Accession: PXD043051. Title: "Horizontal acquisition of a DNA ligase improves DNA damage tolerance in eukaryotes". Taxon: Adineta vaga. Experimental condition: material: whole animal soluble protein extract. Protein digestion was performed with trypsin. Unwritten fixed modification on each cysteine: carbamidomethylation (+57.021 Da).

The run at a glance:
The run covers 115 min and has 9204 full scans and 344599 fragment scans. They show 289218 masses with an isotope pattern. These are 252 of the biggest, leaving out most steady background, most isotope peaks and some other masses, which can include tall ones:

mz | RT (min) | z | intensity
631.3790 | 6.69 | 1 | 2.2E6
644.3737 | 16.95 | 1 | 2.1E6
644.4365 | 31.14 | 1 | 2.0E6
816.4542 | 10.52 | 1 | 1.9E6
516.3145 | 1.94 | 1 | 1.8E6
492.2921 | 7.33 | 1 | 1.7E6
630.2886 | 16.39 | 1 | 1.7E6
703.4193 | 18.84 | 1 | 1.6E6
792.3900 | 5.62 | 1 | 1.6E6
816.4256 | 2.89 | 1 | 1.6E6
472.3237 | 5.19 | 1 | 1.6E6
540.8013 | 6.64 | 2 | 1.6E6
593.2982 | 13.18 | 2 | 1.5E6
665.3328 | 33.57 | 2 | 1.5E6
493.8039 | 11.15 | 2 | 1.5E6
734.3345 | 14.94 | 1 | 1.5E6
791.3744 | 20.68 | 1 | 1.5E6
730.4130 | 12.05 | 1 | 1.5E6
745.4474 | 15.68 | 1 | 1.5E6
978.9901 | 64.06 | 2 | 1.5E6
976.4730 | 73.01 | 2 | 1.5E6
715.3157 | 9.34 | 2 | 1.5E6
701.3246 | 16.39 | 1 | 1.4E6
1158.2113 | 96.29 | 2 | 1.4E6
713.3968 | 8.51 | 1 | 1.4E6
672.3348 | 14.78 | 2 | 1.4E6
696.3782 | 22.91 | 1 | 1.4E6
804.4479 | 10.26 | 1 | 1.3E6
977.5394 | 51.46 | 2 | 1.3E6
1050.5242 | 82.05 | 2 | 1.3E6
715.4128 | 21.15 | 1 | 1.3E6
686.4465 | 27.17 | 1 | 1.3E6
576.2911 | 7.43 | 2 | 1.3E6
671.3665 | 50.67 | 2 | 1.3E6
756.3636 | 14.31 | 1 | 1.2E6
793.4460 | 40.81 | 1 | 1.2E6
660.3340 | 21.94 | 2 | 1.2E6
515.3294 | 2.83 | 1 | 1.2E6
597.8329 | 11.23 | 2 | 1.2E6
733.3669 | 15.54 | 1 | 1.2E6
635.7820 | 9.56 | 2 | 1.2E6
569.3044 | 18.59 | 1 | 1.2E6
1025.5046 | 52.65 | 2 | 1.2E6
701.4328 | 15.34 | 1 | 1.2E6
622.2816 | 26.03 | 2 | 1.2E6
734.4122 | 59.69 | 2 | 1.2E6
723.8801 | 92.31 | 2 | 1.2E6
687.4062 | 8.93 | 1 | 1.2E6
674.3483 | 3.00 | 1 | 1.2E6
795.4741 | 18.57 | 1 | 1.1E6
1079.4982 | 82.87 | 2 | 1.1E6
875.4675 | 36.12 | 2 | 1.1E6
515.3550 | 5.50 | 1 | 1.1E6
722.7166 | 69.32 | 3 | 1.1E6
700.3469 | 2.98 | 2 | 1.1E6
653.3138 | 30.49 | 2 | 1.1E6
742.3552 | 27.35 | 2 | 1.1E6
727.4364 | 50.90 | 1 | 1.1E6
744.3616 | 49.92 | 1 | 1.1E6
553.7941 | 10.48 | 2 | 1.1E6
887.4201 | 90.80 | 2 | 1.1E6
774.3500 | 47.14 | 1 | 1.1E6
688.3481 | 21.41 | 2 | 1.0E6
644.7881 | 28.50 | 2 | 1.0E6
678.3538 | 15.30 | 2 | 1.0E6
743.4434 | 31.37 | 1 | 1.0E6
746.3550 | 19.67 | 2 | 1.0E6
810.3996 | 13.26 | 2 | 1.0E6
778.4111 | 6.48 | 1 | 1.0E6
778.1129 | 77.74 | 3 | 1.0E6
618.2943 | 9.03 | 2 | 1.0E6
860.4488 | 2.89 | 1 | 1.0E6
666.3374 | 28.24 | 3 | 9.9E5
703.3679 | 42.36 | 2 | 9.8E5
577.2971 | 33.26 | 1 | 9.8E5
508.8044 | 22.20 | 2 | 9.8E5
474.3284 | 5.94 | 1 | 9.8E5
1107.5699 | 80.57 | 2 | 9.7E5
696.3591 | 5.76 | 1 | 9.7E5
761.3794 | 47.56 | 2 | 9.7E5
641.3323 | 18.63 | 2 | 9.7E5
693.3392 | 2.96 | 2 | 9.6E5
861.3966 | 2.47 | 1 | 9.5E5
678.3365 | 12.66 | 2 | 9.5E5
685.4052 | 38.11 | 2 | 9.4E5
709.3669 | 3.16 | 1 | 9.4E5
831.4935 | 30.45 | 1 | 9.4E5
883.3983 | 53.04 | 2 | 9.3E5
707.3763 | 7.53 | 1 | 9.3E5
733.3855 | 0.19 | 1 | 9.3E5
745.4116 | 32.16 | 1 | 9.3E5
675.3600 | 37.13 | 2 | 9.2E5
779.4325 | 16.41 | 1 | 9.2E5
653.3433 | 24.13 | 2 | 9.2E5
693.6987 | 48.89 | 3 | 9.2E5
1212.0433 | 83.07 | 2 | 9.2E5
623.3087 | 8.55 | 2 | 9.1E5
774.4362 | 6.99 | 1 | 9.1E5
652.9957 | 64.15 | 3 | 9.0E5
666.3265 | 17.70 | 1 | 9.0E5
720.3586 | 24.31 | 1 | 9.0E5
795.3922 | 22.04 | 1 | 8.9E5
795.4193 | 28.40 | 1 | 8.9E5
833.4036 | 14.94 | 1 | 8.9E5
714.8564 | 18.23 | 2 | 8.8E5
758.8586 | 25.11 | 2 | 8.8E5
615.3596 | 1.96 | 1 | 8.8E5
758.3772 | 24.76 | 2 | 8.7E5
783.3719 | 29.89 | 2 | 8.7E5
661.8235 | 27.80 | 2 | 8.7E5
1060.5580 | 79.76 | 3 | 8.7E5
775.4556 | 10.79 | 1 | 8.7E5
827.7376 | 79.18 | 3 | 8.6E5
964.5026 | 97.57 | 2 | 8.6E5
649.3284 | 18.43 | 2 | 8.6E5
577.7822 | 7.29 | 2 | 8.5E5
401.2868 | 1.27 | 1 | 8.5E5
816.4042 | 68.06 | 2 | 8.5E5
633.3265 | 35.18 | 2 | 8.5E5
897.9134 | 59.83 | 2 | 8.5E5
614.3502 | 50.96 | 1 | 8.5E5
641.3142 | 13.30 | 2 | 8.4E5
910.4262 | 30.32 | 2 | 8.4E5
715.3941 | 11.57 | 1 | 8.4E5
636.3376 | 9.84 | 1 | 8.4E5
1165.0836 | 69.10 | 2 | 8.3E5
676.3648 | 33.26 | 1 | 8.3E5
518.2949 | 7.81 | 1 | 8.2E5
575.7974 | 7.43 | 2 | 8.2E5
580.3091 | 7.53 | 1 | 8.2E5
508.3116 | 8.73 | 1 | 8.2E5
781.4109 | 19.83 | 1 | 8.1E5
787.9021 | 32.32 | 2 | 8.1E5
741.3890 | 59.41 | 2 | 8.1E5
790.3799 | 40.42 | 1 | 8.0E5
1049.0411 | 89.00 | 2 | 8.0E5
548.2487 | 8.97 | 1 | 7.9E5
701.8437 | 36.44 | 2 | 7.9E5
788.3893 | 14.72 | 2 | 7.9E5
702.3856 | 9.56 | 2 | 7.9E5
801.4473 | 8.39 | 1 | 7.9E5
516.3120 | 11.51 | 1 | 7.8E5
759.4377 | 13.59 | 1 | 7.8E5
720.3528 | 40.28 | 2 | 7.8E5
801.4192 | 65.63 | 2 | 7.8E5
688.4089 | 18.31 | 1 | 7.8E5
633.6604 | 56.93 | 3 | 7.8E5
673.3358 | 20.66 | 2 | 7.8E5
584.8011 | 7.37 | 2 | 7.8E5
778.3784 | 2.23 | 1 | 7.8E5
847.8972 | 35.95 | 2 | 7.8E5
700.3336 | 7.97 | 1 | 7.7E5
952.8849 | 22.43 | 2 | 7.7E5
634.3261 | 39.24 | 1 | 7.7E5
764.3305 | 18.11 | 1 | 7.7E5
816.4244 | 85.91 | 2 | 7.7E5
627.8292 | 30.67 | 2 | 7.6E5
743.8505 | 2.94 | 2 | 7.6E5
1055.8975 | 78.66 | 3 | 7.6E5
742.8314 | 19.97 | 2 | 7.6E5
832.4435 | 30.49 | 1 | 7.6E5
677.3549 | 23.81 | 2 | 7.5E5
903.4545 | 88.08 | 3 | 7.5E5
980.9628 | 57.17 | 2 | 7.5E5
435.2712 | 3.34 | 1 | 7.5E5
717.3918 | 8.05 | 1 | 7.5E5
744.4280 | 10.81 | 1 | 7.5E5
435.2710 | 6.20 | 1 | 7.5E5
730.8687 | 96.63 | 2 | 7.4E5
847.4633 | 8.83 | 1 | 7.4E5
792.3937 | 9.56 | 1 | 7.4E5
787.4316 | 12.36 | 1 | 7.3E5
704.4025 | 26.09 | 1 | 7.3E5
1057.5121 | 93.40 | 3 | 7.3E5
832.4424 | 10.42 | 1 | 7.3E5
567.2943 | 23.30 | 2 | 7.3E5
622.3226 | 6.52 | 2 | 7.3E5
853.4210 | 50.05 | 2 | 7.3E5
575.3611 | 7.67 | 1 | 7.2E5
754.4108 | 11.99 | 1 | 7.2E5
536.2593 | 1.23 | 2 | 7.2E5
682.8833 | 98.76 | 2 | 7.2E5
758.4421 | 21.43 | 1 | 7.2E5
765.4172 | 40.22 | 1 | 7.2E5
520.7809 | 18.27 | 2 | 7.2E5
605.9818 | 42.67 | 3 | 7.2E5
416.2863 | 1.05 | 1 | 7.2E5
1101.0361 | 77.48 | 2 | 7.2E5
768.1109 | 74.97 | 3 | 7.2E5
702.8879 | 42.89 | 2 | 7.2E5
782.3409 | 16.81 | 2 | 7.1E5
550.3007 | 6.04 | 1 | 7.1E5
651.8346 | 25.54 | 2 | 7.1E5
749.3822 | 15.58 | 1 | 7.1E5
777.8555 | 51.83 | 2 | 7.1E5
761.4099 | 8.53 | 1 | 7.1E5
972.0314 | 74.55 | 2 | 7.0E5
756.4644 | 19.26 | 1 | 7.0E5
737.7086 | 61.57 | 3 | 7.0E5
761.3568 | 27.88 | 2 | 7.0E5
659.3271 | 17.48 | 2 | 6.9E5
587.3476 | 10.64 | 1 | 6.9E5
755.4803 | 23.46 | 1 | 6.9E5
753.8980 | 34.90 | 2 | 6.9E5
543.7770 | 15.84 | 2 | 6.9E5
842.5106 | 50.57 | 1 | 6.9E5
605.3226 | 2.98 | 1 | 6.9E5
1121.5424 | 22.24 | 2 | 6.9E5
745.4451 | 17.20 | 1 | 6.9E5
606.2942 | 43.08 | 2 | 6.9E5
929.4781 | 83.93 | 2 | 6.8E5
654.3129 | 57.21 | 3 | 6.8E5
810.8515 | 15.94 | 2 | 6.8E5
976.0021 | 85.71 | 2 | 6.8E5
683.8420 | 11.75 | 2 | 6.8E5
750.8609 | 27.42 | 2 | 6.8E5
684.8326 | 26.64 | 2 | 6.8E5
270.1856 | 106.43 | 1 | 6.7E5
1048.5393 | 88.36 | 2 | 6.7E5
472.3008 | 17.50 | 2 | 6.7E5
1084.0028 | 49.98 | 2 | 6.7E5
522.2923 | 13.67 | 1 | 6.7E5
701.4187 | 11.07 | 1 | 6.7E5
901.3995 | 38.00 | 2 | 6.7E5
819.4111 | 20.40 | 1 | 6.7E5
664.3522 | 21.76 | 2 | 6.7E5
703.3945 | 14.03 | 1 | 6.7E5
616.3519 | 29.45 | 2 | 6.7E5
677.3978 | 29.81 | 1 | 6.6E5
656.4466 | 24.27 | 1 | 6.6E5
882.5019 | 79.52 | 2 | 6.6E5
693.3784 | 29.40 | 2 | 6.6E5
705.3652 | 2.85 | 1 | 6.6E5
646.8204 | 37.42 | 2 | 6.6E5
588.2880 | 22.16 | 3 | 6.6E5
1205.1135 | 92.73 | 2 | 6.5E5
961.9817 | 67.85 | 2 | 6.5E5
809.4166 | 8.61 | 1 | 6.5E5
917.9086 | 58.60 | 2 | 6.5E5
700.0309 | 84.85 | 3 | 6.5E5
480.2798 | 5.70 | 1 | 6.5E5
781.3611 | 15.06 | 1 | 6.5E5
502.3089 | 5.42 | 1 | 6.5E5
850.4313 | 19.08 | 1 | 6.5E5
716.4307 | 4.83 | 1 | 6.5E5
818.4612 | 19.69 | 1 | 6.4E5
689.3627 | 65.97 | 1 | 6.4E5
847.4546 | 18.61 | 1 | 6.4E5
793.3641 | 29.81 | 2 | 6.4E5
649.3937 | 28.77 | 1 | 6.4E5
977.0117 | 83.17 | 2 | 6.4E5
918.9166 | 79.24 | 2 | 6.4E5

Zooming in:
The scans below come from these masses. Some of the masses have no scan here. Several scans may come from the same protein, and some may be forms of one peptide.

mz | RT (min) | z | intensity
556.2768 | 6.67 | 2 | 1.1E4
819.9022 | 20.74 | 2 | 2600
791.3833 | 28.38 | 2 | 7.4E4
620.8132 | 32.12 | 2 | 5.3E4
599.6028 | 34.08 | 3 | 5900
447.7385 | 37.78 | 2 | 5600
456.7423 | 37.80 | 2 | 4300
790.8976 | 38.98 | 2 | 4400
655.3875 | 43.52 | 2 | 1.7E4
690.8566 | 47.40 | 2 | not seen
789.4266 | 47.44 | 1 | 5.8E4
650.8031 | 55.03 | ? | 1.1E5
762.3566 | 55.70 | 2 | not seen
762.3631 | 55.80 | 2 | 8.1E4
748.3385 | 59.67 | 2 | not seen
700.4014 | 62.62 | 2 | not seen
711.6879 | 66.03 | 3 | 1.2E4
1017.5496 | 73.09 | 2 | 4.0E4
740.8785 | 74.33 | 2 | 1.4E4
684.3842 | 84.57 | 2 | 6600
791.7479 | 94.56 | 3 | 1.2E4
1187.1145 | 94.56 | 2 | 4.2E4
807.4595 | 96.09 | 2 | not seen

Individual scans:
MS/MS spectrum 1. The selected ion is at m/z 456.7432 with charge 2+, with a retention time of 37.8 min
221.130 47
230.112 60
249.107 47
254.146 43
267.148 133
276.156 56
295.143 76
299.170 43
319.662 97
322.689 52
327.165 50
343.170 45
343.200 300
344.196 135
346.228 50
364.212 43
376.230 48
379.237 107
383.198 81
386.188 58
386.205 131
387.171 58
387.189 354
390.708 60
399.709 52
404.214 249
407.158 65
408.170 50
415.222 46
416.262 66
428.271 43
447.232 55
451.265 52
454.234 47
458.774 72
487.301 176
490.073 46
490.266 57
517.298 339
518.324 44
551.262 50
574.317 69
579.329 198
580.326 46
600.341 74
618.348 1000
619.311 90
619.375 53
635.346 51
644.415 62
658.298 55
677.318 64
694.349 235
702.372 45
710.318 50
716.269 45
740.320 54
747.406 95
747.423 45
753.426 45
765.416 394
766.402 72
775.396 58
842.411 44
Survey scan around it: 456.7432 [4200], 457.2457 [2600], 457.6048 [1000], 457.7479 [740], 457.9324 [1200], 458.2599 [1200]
Ranking:
1. FFTLQEK (firm, 99%)
Peak labels: {"276.156": "y2+", "404.214": "y3+", "517.298": "y4+", "618.348": "y5+", "765.416": "y6+", "295.143": "b2+", "386.205": "y3-H2O+", "387.189": "y3-NH3+", "600.341": "y5-H2O+", "747.406": "y6-H2O+", "267.148": "a2+", "343.200": "internal TLQ", "490.266": "internal FTLQ"}

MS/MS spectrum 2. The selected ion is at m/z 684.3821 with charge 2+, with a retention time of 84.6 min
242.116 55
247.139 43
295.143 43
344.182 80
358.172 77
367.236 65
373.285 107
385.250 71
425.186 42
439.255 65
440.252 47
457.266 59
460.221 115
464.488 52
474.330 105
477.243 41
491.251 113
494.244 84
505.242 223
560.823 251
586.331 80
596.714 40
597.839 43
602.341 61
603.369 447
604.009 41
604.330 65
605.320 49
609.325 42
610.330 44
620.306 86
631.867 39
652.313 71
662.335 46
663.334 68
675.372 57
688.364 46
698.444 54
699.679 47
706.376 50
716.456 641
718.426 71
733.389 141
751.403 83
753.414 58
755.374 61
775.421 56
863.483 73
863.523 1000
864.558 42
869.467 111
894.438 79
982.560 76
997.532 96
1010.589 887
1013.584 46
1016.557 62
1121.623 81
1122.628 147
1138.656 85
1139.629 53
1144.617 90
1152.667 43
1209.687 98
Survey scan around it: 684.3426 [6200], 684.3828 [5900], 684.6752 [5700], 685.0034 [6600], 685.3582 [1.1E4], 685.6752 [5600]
Ranking:
1. SAAQFFLETLIK (firm, 99%)
Peak labels: {"373.285": "y3+", "474.330": "y4+", "603.369": "y5+", "716.456": "y6+", "863.523": "y7+", "1010.589": "y8+", "1138.656": "y9+", "1209.687": "y10+", "358.172": "b4+", "505.242": "b5+", "652.313": "b6+", "894.438": "b8+", "698.444": "y6-H2O+", "1121.623": "y9-NH3+", "560.823": "y9-H2O++", "631.867": "y11-H2O++", "477.243": "a5+", "675.372": "precursor-H2O++", "295.143": "internal FF", "344.182": "internal LET", "457.266": "internal LETL", "491.251": "internal FLET", "494.244": "internal AQFF"}

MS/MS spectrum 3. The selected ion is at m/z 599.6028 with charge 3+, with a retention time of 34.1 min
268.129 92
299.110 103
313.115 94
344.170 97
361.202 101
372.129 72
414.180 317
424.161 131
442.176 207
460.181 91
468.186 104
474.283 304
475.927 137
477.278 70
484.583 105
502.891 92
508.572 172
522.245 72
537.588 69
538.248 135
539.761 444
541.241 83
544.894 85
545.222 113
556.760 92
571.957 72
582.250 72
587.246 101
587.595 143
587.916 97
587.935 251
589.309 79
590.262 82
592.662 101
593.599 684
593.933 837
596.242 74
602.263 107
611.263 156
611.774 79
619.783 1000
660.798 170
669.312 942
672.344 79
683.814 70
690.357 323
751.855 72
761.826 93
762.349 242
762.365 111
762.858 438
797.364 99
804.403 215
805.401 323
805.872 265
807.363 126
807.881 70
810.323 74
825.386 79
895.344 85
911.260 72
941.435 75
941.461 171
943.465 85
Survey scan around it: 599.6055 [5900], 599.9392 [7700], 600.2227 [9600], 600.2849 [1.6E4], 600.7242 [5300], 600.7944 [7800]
Ranking:
1. EGSWVCHHNTDIWR (firm, 99%)
Peak labels: {"361.202": "y2+", "474.283": "y3+", "589.309": "y4+", "690.357": "y5+", "804.403": "y6+", "941.461": "y7+", "539.761": "y8++", "619.783": "y9++", "669.312": "y10++", "762.349": "y11++", "508.572": "y11+++", "805.872": "y12++", "460.181": "b4+", "344.170": "y2-NH3+", "672.344": "y5-H2O+", "611.263": "y9-NH3++", "660.798": "y10-NH3++", "797.364": "y12-NH3++", "825.386": "y13-H2O++", "442.176": "b4-H2O+", "541.241": "b5-H2O+", "545.222": "b9-H2O++", "596.242": "b10-NH3++", "593.599": "precursor-H2O+++", "593.933": "precursor-NH3+++", "468.186": "internal HNTD", "762.858": "y11++ isotope"}

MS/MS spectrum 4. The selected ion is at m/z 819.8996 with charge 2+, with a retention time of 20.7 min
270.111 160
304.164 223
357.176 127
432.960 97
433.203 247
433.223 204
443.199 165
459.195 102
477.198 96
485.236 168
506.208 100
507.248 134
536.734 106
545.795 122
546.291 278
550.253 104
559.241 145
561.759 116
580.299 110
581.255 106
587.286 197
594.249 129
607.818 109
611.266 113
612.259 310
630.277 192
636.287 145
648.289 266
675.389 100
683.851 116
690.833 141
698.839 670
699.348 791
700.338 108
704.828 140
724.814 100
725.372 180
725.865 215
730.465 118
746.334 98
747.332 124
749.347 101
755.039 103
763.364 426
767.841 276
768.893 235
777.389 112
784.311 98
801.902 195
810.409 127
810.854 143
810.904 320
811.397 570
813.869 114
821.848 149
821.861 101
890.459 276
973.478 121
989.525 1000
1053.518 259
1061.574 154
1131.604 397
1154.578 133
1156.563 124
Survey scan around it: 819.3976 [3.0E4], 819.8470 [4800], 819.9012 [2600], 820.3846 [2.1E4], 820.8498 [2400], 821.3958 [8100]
Ranking:
1. IENQTYSEKIEER (firm, 99%)
Peak labels: {"304.164": "y2+", "433.203": "y3+", "546.291": "y4+", "890.459": "y7+", "1053.518": "y8+", "1154.578": "y9+", "698.839": "y11++", "763.364": "y12++", "357.176": "b3+", "485.236": "b4+", "749.347": "b6+", "810.904": "precursor-H2O++", "811.397": "precursor-NH3++"}

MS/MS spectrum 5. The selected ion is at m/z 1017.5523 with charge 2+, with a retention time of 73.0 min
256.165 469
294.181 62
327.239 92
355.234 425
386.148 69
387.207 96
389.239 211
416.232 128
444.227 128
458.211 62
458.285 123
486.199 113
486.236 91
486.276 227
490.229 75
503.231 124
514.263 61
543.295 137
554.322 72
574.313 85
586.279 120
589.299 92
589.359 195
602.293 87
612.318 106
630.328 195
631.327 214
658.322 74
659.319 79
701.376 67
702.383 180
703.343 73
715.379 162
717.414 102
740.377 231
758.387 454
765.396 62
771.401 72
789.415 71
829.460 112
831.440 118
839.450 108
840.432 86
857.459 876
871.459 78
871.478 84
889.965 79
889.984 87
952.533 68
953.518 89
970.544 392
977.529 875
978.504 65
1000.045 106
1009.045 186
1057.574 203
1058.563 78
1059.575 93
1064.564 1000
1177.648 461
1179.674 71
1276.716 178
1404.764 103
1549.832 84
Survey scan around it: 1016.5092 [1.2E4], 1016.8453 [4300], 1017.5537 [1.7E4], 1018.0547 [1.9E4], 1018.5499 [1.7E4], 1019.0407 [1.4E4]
Ranking:
1. GVVVMGSQVLSPYQTVIEK (firm, 99%)
Peak labels: {"389.239": "y3+", "589.359": "y5+", "717.414": "y6+", "977.529": "y8+", "1064.564": "y9+", "1177.648": "y10+", "1276.716": "y11+", "1404.764": "y12+", "840.432": "y15++", "889.965": "y16++", "256.165": "b3+", "355.234": "b4+", "486.276": "b5+", "543.295": "b6+", "630.328": "b7+", "758.387": "b8+", "857.459": "b9+", "970.544": "b10+", "1057.574": "b11+", "831.440": "y15-H2O++", "612.318": "b7-H2O+", "740.377": "b8-H2O+", "839.450": "b9-H2O+", "952.533": "b10-H2O+", "953.518": "b10-NH3+", "327.239": "a4+", "829.460": "a9+", "1009.045": "precursor-NH3++", "387.207": "internal VVMG", "490.229": "internal PYQT", "589.299": "internal PYQTV", "702.383": "internal PYQTVI"}

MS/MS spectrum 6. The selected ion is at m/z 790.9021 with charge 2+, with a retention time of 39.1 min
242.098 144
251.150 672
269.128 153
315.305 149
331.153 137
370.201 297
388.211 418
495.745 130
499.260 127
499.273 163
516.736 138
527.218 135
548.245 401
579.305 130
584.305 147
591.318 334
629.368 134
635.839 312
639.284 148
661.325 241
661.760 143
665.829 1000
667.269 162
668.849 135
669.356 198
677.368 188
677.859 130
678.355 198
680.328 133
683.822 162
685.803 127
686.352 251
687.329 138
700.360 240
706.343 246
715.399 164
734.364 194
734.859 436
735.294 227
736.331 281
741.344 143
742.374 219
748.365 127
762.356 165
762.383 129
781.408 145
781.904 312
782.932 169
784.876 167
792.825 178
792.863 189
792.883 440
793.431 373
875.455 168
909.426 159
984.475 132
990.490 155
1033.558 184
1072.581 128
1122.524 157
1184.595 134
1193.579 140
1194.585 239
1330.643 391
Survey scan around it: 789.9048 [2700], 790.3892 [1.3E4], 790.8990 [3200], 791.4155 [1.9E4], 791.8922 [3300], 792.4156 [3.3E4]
Ranking:
1. IHHCITLDMLAEK (fair, 65%)
2. IHHCITIDMLAEK (speculative, 35%)
Leucine and isoleucine cannot be told apart here.
Peak labels (top candidate): {"591.318": "y5+", "706.343": "y6+", "1033.558": "y9+", "1193.579": "y10+", "1330.643": "y11+", "665.829": "y11++", "734.364": "y12++", "251.150": "b2+", "388.211": "b3+", "548.245": "b4+", "661.325": "b5+", "762.383": "b6+", "875.455": "b7+", "990.490": "b8+", "495.745": "b8++", "370.201": "b3-H2O+", "781.904": "precursor-H2O++"}

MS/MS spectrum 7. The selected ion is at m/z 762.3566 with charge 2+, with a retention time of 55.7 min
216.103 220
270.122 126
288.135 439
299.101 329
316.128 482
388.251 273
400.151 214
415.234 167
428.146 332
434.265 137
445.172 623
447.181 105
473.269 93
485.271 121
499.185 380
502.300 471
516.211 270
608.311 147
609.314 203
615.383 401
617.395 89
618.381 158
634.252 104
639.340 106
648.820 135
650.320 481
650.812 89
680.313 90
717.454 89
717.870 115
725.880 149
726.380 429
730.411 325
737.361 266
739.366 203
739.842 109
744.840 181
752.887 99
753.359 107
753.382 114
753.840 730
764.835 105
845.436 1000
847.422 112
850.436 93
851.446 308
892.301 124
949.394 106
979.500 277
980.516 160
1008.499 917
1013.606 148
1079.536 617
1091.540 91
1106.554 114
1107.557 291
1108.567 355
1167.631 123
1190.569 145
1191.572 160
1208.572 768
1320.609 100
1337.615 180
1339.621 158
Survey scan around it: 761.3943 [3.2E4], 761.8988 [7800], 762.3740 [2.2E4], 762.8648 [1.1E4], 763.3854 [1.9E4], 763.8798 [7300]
Ranking: unidentified

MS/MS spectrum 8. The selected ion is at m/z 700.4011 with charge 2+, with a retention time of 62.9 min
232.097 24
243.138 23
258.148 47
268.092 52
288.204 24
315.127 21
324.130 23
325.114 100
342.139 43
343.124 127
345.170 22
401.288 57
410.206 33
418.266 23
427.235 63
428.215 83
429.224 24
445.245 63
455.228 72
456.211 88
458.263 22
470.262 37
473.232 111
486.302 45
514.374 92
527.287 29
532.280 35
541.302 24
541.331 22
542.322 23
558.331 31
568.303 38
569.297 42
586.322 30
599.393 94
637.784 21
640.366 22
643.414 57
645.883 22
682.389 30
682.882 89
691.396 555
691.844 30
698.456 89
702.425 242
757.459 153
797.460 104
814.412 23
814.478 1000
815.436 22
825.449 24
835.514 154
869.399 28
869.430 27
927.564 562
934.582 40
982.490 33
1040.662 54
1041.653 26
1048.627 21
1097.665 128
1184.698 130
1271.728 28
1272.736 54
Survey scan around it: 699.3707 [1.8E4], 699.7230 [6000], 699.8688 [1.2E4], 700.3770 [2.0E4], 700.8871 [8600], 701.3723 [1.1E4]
Ranking:
1. QSSGLIGNELLLR (firm, 99%)
Peak labels: {"288.204": "y2+", "401.288": "y3+", "514.374": "y4+", "643.414": "y5+", "757.459": "y6+", "814.478": "y7+", "927.564": "y8+", "1040.662": "y9+", "1097.665": "y10+", "1184.698": "y11+", "1271.728": "y12+", "473.232": "b5+", "586.322": "b6+", "797.460": "y7-NH3+", "342.139": "b4-H2O+", "343.124": "b4-NH3+", "455.228": "b5-H2O+", "456.211": "b5-NH3+", "568.303": "b6-H2O+", "569.297": "b6-NH3+", "869.399": "b9-NH3+", "982.490": "b10-NH3+", "445.245": "a5+", "691.396": "precursor-H2O++", "258.148": "internal SGL", "470.262": "internal NELL"}

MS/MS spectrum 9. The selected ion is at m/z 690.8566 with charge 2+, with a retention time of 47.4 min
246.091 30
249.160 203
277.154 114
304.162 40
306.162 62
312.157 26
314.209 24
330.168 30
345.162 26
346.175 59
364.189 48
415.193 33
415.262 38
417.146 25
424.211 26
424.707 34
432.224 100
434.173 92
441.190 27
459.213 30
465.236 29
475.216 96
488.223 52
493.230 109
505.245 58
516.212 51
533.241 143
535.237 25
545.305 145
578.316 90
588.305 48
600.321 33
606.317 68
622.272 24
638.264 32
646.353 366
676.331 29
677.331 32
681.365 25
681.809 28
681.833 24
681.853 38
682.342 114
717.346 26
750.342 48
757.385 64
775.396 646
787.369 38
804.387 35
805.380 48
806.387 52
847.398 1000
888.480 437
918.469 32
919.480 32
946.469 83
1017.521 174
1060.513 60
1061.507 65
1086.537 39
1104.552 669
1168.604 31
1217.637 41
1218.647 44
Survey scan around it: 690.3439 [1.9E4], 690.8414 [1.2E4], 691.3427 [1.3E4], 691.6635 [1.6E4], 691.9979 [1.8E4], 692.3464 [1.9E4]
Ranking: none found

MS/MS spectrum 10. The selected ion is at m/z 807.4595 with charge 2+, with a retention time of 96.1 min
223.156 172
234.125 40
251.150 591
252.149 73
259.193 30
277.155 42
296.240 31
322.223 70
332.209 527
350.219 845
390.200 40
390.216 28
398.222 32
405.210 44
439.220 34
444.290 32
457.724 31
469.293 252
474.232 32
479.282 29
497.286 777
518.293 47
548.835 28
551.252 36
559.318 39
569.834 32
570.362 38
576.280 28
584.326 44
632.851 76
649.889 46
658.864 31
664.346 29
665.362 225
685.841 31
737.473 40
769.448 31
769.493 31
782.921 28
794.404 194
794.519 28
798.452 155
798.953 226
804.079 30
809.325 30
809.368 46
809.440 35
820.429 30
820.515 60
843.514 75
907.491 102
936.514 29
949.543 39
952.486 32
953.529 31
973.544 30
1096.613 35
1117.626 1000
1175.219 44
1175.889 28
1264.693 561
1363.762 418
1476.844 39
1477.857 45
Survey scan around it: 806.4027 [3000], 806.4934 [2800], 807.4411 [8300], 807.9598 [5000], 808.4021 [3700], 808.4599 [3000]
Ranking:
1. HLVFPLLEFLTER (firm, 99%)
Peak labels: {"405.210": "y3+", "518.293": "y4+", "665.362": "y5+", "794.404": "y6+", "907.491": "y7+", "1117.626": "y9+", "559.318": "y9++", "1264.693": "y10+", "632.851": "y10++", "1363.762": "y11+", "1476.844": "y12+", "251.150": "b2+", "350.219": "b3+", "497.286": "b4+", "820.515": "b7+", "949.543": "b8+", "1096.613": "b9+", "332.209": "b3-H2O+", "223.156": "a2+", "322.223": "a3+", "469.293": "a4+", "798.452": "precursor-H2O++", "390.200": "internal LEF", "798.953": "precursor-H2O++ isotope", "1477.857": "y12+ isotope"}

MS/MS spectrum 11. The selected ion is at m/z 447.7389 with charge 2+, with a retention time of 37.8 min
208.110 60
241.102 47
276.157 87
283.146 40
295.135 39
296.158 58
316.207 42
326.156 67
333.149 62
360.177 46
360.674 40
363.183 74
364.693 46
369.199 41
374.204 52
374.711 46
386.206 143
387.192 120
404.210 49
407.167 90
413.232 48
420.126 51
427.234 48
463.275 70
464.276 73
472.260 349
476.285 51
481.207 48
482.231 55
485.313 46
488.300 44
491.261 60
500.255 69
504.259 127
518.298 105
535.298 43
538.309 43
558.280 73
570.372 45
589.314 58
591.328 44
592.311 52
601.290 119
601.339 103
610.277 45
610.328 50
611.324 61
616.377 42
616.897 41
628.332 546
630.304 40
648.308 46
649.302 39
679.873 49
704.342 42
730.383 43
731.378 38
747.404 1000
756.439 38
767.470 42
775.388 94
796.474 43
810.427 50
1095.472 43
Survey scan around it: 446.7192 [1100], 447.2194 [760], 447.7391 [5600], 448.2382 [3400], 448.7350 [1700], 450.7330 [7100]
Relative to scan 1, this peptide measures about 18.01 Da lighter. The peaks in common include that scan's y2+ and y3+. Shifted by that mass: scan 1's y6+ to 747.404.
Ranking:
1. FFT[-18.0106]LQEK (fair, 65%)
2. FNTKEQK (speculative, 5%)
3. anything else (speculative, 30%)
More than one sequence is compatible with the scan.
Peak labels (top candidate): {"276.157": "y2+", "404.210": "y3+", "747.404": "y6+", "374.204": "y6++", "491.261": "b4+", "386.206": "y3-H2O+", "387.192": "y3-NH3+", "730.383": "y6-NH3+", "360.177": "b3-H2O+"}

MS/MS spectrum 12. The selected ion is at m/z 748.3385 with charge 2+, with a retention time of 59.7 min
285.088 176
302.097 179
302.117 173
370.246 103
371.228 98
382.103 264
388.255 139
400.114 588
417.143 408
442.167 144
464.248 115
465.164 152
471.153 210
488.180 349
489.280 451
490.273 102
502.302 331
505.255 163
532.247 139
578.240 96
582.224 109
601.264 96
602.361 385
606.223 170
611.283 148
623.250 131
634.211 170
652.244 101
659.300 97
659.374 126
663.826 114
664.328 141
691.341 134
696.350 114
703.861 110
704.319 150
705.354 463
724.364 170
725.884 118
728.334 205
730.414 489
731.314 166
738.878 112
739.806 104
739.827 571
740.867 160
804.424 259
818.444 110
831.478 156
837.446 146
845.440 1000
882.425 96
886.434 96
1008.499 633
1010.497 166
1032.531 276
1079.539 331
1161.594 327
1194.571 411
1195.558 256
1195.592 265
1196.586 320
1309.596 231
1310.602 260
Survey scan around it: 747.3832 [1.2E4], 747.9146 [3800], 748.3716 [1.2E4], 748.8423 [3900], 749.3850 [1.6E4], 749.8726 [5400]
Ranking:
1. WDDAYDDLNQLK (firm, 99%)
Peak labels: {"388.255": "y3+", "502.302": "y4+", "730.414": "y6+", "845.440": "y7+", "1008.499": "y8+", "1079.539": "y9+", "1194.571": "y10+", "1309.596": "y11+", "302.117": "b2+", "417.143": "b3+", "488.180": "b4+", "370.246": "y3-H2O+", "371.228": "y3-NH3+", "739.827": "precursor-NH3++", "465.164": "internal DDAY", "1310.602": "y11+ isotope"}

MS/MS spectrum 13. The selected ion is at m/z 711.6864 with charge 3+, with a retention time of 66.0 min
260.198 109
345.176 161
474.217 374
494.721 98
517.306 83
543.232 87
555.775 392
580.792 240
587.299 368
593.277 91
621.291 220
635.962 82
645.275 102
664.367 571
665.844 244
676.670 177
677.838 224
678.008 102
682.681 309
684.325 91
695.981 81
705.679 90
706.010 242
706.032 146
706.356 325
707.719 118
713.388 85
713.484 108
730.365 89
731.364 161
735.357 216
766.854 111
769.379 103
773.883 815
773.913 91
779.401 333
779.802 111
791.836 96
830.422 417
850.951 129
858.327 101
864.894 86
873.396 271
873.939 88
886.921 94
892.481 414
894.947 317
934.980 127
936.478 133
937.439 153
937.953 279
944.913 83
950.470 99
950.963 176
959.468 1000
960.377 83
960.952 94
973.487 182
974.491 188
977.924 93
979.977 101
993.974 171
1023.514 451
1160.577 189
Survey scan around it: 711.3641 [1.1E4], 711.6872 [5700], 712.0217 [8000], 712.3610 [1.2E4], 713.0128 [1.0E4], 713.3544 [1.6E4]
Ranking:
1. SKEELSEGLHMIDFEQLK (firm, 99%)
Peak labels: {"260.198": "y2+", "517.306": "y4+", "664.367": "y5+", "779.401": "y6+", "892.481": "y7+", "1023.514": "y8+", "1160.577": "y9+", "580.792": "y9++", "665.844": "y11++", "730.365": "y12++", "773.883": "y13++", "830.422": "y14++", "894.947": "y15++", "959.468": "y16++", "682.681": "y17+++", "345.176": "b3+", "474.217": "b4+", "587.299": "b5+", "973.487": "b9+", "555.775": "b10++", "621.291": "b11++", "677.838": "b12++", "735.357": "b13++", "873.396": "b15++", "937.439": "b16++", "993.974": "b17++", "950.470": "y16-H2O++", "950.963": "y16-NH3++", "864.894": "b15-NH3++", "705.679": "precursor-H2O+++", "706.010": "precursor-NH3+++", "974.491": "b9+ isotope"}

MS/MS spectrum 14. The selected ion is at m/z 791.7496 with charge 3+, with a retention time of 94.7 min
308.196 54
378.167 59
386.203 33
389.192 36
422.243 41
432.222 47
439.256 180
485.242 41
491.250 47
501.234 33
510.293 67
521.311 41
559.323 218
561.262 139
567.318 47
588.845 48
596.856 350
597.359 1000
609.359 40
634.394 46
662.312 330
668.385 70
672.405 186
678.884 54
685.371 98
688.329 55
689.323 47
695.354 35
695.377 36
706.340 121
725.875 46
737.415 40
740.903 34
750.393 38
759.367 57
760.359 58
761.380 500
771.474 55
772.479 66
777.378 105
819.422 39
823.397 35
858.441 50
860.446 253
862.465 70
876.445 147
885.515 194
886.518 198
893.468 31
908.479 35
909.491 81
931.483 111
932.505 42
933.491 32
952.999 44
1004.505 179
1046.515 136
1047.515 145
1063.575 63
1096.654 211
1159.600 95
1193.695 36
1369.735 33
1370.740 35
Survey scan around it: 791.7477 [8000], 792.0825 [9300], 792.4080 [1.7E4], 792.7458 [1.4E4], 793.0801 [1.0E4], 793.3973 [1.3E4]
Ranking:
1. FTELSQAVQPLLDAVVTEDAAR (firm, 99%)
Peak labels: {"432.222": "y4+", "561.262": "y5+", "662.312": "y6+", "761.380": "y7+", "860.446": "y8+", "931.483": "y9+", "1046.515": "y10+", "1159.600": "y11+", "1369.735": "y13+", "685.371": "y13++", "378.167": "b3+", "491.250": "b4+", "706.340": "b6+", "777.378": "b7+", "876.445": "b8+", "1004.505": "b9+", "933.491": "y18-NH3++", "688.329": "b6-H2O+", "689.323": "b6-NH3+", "759.367": "b7-H2O+", "760.359": "b7-NH3+", "858.441": "b8-H2O+", "386.203": "internal SQAV", "439.256": "internal PLLD", "510.293": "internal PLLDA", "609.359": "internal PLLDAV", "1047.515": "y10+ isotope", "1370.740": "y13+ isotope"}

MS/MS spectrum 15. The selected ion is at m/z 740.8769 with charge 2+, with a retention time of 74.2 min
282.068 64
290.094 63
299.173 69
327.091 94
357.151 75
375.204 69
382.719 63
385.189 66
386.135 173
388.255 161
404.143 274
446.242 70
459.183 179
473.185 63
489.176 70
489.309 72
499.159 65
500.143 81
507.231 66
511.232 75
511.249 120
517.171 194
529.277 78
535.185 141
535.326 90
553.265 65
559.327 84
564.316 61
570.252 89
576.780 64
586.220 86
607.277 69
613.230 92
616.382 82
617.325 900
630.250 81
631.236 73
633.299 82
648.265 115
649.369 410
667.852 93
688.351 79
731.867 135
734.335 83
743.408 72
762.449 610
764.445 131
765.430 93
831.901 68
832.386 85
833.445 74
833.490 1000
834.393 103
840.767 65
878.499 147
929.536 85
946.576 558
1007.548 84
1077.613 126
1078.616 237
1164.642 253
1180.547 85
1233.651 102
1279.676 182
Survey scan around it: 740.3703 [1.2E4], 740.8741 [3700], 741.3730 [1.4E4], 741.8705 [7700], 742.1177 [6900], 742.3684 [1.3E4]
Ranking:
1. NSDSMLALNFLQK (firm, 99%)
Peak labels: {"388.255": "y3+", "535.326": "y4+", "649.369": "y5+", "762.449": "y6+", "833.490": "y7+", "946.576": "y8+", "1077.613": "y9+", "1164.642": "y10+", "1279.676": "y11+", "404.143": "b4+", "535.185": "b5+", "648.265": "b6+", "832.386": "b8+", "929.536": "y8-NH3+", "386.135": "b4-H2O+", "517.171": "b5-H2O+", "630.250": "b6-H2O+", "631.236": "b6-NH3+", "731.867": "precursor-H2O++", "299.173": "internal ALN", "375.204": "internal LNF", "446.242": "internal ALNF"}

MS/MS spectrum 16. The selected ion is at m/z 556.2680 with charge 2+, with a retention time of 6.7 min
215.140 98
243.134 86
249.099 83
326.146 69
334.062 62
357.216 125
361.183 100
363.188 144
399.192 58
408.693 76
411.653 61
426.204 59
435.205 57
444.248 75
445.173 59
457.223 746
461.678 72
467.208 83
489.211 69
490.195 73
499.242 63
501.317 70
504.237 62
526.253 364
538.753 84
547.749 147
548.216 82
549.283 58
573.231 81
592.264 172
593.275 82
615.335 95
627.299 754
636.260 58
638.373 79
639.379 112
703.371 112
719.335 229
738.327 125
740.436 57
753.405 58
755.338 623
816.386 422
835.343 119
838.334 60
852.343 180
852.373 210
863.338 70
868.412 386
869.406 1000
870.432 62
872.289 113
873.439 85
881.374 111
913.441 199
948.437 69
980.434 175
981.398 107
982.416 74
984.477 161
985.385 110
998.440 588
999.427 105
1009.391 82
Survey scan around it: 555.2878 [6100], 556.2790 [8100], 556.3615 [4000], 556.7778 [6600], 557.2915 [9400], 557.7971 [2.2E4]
Against scan 4, this peptide measures about 527.26 Da lighter. Shifted by that mass, divided by the ion's charge: that scan's y7+ to 363.188 (y3+ here), y8+ to 526.253 (y4+ here), y11++ to 435.205 (y7++ here).
Ranking:
1. IENQTYSEK (good, 90%)
Peak labels: {"363.188": "y3+", "526.253": "y4+", "627.299": "y5+", "869.406": "y7+", "435.205": "y7++", "998.440": "y8+", "243.134": "b2+", "738.327": "y6-NH3+", "852.373": "y7-NH3+", "426.204": "y7-H2O++", "980.434": "y8-H2O+", "215.140": "a2+", "547.749": "precursor-NH3++"}

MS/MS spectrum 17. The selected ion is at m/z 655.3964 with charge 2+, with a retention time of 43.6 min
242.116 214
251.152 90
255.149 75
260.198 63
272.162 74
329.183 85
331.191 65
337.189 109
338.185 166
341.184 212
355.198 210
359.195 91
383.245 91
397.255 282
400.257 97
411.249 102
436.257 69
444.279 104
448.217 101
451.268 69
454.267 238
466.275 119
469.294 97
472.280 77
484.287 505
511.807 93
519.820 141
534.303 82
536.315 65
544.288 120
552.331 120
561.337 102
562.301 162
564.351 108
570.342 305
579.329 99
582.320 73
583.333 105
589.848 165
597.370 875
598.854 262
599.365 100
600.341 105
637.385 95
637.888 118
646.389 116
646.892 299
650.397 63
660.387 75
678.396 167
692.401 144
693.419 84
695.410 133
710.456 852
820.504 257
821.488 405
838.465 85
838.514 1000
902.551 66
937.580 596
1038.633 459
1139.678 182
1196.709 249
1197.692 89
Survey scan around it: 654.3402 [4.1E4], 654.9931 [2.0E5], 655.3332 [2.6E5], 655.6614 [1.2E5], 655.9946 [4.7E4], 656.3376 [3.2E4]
Ranking:
1. IGTTVQILSHIK (firm, 99%)
Peak labels: {"260.198": "y2+", "397.255": "y3+", "484.287": "y4+", "597.370": "y5+", "710.456": "y6+", "838.514": "y7+", "937.580": "y8+", "469.294": "y8++", "1038.633": "y9+", "519.820": "y9++", "1139.678": "y10+", "570.342": "y10++", "1196.709": "y11+", "598.854": "y11++", "272.162": "b3+", "472.280": "b5+", "600.341": "b6+", "466.275": "y4-H2O+", "693.419": "y6-NH3+", "820.504": "y7-H2O+", "821.488": "y7-NH3+", "411.249": "y7-NH3++", "561.337": "y10-H2O++", "589.848": "y11-H2O++", "355.198": "b4-H2O+", "454.267": "b5-H2O+", "582.320": "b6-H2O+", "695.410": "b7-H2O+", "444.279": "a5+", "646.389": "precursor-H2O++", "646.892": "precursor-NH3++", "251.152": "internal HI", "329.183": "internal TVQ", "338.185": "internal LSH", "359.195": "internal GTTV", "451.268": "internal ILSH"}

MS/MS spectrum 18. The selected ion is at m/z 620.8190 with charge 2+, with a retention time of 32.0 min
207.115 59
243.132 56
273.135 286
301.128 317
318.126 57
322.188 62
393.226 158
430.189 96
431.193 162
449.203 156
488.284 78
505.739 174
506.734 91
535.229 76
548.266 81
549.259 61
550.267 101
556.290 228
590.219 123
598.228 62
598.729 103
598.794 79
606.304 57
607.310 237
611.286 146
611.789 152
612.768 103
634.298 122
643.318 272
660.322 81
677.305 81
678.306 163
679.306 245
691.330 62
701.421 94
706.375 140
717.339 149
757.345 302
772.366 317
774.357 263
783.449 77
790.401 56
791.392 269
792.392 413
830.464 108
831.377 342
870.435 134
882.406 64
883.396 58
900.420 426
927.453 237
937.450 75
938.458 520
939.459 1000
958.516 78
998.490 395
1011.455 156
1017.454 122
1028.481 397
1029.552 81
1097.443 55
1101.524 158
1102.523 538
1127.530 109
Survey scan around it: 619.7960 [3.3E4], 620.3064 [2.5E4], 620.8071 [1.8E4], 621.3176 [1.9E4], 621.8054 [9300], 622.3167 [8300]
Ranking:
1. VIQQESYAFR (firm, 99%)
Peak labels: {"322.188": "y2+", "393.226": "y3+", "556.290": "y4+", "643.318": "y5+", "772.366": "y6+", "900.420": "y7+", "1028.481": "y8+", "882.406": "y7-H2O+", "883.396": "y7-NH3+", "1011.455": "y8-NH3+", "505.739": "y8-H2O++", "831.377": "b7-NH3+"}

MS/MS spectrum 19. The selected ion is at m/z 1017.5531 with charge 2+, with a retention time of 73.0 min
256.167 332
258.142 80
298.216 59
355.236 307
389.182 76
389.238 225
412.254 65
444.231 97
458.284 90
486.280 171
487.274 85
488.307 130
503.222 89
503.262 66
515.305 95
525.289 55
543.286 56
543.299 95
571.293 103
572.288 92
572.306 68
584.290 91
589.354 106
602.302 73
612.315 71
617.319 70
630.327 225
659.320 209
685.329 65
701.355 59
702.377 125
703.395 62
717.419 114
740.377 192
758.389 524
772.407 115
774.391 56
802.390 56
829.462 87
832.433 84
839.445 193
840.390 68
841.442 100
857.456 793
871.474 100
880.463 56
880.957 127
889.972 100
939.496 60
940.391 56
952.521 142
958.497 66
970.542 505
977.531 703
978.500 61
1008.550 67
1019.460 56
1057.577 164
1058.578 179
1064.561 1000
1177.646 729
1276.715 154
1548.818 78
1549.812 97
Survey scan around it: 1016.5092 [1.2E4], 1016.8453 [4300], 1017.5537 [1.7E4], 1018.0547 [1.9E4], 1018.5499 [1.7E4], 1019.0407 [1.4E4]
The same precursor as scan 5 and at about the same time. Shared peaks include that scan's y3+, y5+, y6+, y8+, y9+, y10+, y11+ and y16++.
Ranking:
1. GVVVMGSQVLSPYQTVIEK (firm, 99%)
Peak labels: {"389.238": "y3+", "488.307": "y4+", "589.354": "y5+", "717.419": "y6+", "880.463": "y7+", "977.531": "y8+", "1064.561": "y9+", "1177.646": "y10+", "1276.715": "y11+", "1548.818": "y14+", "889.972": "y16++", "939.496": "y17++", "256.167": "b3+", "355.236": "b4+", "486.280": "b5+", "543.299": "b6+", "630.327": "b7+", "758.389": "b8+", "857.456": "b9+", "970.542": "b10+", "1057.577": "b11+", "258.142": "y2-H2O+", "880.957": "y16-H2O++", "525.289": "b6-H2O+", "612.315": "b7-H2O+", "740.377": "b8-H2O+", "839.445": "b9-H2O+", "952.521": "b10-H2O+", "515.305": "a6+", "829.462": "a9+", "1008.550": "precursor-H2O++", "389.182": "internal PYQ", "702.377": "internal PYQTVI", "1058.578": "b11+ isotope", "1549.812": "y14+ isotope"}

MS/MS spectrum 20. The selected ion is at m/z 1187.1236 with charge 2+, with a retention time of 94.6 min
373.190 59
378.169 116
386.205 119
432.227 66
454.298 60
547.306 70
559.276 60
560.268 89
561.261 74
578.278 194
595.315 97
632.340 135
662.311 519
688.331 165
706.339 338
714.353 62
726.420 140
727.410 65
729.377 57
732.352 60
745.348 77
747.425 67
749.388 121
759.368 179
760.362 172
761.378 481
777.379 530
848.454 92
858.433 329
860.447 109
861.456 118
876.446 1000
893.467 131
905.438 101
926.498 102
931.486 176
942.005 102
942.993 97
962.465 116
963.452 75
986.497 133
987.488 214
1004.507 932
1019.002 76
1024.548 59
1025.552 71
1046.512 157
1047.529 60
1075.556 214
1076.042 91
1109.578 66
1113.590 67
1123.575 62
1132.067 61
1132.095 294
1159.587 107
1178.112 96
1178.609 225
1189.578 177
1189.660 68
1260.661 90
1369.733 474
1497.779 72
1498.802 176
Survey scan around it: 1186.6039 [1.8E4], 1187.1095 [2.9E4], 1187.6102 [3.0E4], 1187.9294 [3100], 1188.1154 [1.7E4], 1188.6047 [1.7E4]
The same neutral mass as scan 14, in a different charge state and at about the same time. The peaks in common include that scan's y5+, y6+, y7+, y8+, y9+, y10+, y11+ and y13+.
Ranking:
1. FTELSQAVQPLLDAVVTEDAAR (firm, 99%)
Peak labels: {"432.227": "y4+", "561.261": "y5+", "662.311": "y6+", "761.378": "y7+", "860.447": "y8+", "931.486": "y9+", "1046.512": "y10+", "1159.587": "y11+", "1369.733": "y13+", "1497.779": "y14+", "749.388": "y14++", "942.005": "y18++", "1113.590": "y21++", "378.169": "b3+", "578.278": "b5+", "706.339": "b6+", "777.379": "b7+", "876.446": "b8+", "1004.507": "b9+", "560.268": "b5-H2O+", "688.331": "b6-H2O+", "759.368": "b7-H2O+", "760.362": "b7-NH3+", "858.433": "b8-H2O+", "986.497": "b9-H2O+", "987.488": "b9-NH3+", "848.454": "a8+", "1178.112": "precursor-H2O++", "1178.609": "precursor-NH3++", "386.205": "internal SQAV", "861.456": "y8+ isotope"}

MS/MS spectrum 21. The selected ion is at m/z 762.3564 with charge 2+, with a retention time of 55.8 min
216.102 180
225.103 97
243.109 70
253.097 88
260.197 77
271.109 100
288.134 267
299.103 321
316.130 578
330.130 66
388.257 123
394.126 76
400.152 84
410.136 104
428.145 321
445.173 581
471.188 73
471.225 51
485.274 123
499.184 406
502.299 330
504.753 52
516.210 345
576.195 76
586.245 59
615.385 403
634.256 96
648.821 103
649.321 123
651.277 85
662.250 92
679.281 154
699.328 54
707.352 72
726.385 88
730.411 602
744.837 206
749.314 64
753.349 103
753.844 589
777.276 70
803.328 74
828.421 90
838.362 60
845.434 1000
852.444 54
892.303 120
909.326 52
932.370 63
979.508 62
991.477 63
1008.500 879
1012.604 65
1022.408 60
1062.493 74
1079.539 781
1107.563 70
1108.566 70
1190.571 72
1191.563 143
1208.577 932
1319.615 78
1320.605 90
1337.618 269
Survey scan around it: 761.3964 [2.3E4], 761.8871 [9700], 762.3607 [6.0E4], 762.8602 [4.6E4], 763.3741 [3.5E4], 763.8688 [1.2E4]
Ranking: no peptide assigned

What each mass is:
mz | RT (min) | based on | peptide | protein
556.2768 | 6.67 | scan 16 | IENQTYSEK | CCDC113/CCDC96 coiled-coil domain-containing protein (A0A815R9J5)
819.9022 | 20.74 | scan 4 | IENQTYSEKIEER | CCDC113/CCDC96 coiled-coil domain-containing protein (A0A815R9J5)
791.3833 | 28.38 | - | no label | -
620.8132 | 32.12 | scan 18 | VIQQESYAFR | Eukaryotic translation initiation factor 3 subunit E (A0A815NJH1)
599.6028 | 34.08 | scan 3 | EGSWVCHHNTDIWR | Glycosyl hydrolase family 95 N-terminal domain-containing protein (A0A815P8X8)
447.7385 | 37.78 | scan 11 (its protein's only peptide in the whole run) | FFT[-18.0106]LQEK (uncertain) | Uncharacterized protein (A0A814ZER5), if the peptide is right (rests on one peptide)
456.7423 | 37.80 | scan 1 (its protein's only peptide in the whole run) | FFTLQEK | Uncharacterized protein (A0A814ZER5) (rests on one peptide)
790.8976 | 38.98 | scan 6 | IHHCITLDMLAEK (I or L uncertain) | Eukaryotic translation initiation factor 3 subunit E (A0A815NJH1)
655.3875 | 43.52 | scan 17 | IGTTVQILSHIK | CCDC113/CCDC96 coiled-coil domain-containing protein (A0A815R9J5)
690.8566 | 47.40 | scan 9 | no label | -
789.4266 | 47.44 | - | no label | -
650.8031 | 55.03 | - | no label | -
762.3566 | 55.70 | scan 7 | no label | -
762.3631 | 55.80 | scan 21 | no label | -
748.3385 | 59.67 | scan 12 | WDDAYDDLNQLK | Eukaryotic translation initiation factor 3 subunit E (A0A815NJH1)
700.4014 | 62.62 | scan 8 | QSSGLIGNELLLR | CCDC113/CCDC96 coiled-coil domain-containing protein (A0A815R9J5)
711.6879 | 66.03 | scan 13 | SKEELSEGLHMIDFEQLK | CCDC113/CCDC96 coiled-coil domain-containing protein (A0A815R9J5)
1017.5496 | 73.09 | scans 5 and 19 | GVVVMGSQVLSPYQTVIEK | Eukaryotic translation initiation factor 3 subunit E (A0A815NJH1)
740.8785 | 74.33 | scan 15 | NSDSMLALNFLQK | Eukaryotic translation initiation factor 3 subunit E (A0A815NJH1)
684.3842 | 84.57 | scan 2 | SAAQFFLETLIK | Glycosyl hydrolase family 95 N-terminal domain-containing protein (A0A815P8X8)
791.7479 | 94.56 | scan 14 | FTELSQAVQPLLDAVVTEDAAR | Eukaryotic translation initiation factor 3 subunit E (A0A815NJH1)
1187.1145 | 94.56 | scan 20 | FTELSQAVQPLLDAVVTEDAAR | Eukaryotic translation initiation factor 3 subunit E (A0A815NJH1)
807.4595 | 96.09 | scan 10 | HLVFPLLEFLTER | Eukaryotic translation initiation factor 3 subunit E (A0A815NJH1)

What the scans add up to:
- Scans 2 and 3: 2 peptides of Glycosyl hydrolase family 95 N-terminal domain-containing protein (IZO911_LOCUS42064, A0A815P8X8, Adineta steineri). These scans cover residues 523-536 and 1136-1147 of its 1507 residues.
- Scans 4, 8, 13, 16 and 17: 5 peptides of CCDC113/CCDC96 coiled-coil domain-containing protein (XAT740_LOCUS38143, A0A815R9J5, Adineta ricciae). These scans cover residues 373-403, 414-425 and 475-487 of its 529 residues.
- Scans 5, 6, 10, 12, 14, 15, 18, 19 and 20: 7 peptides of Eukaryotic translation initiation factor 3 subunit E (JYZ213_LOCUS39736, A0A815NJH1, Adineta steineri). These scans cover residues 52-64, 117-138, 145-157, 220-231, 325-334, 392-404 and 434-452 of its 496 residues.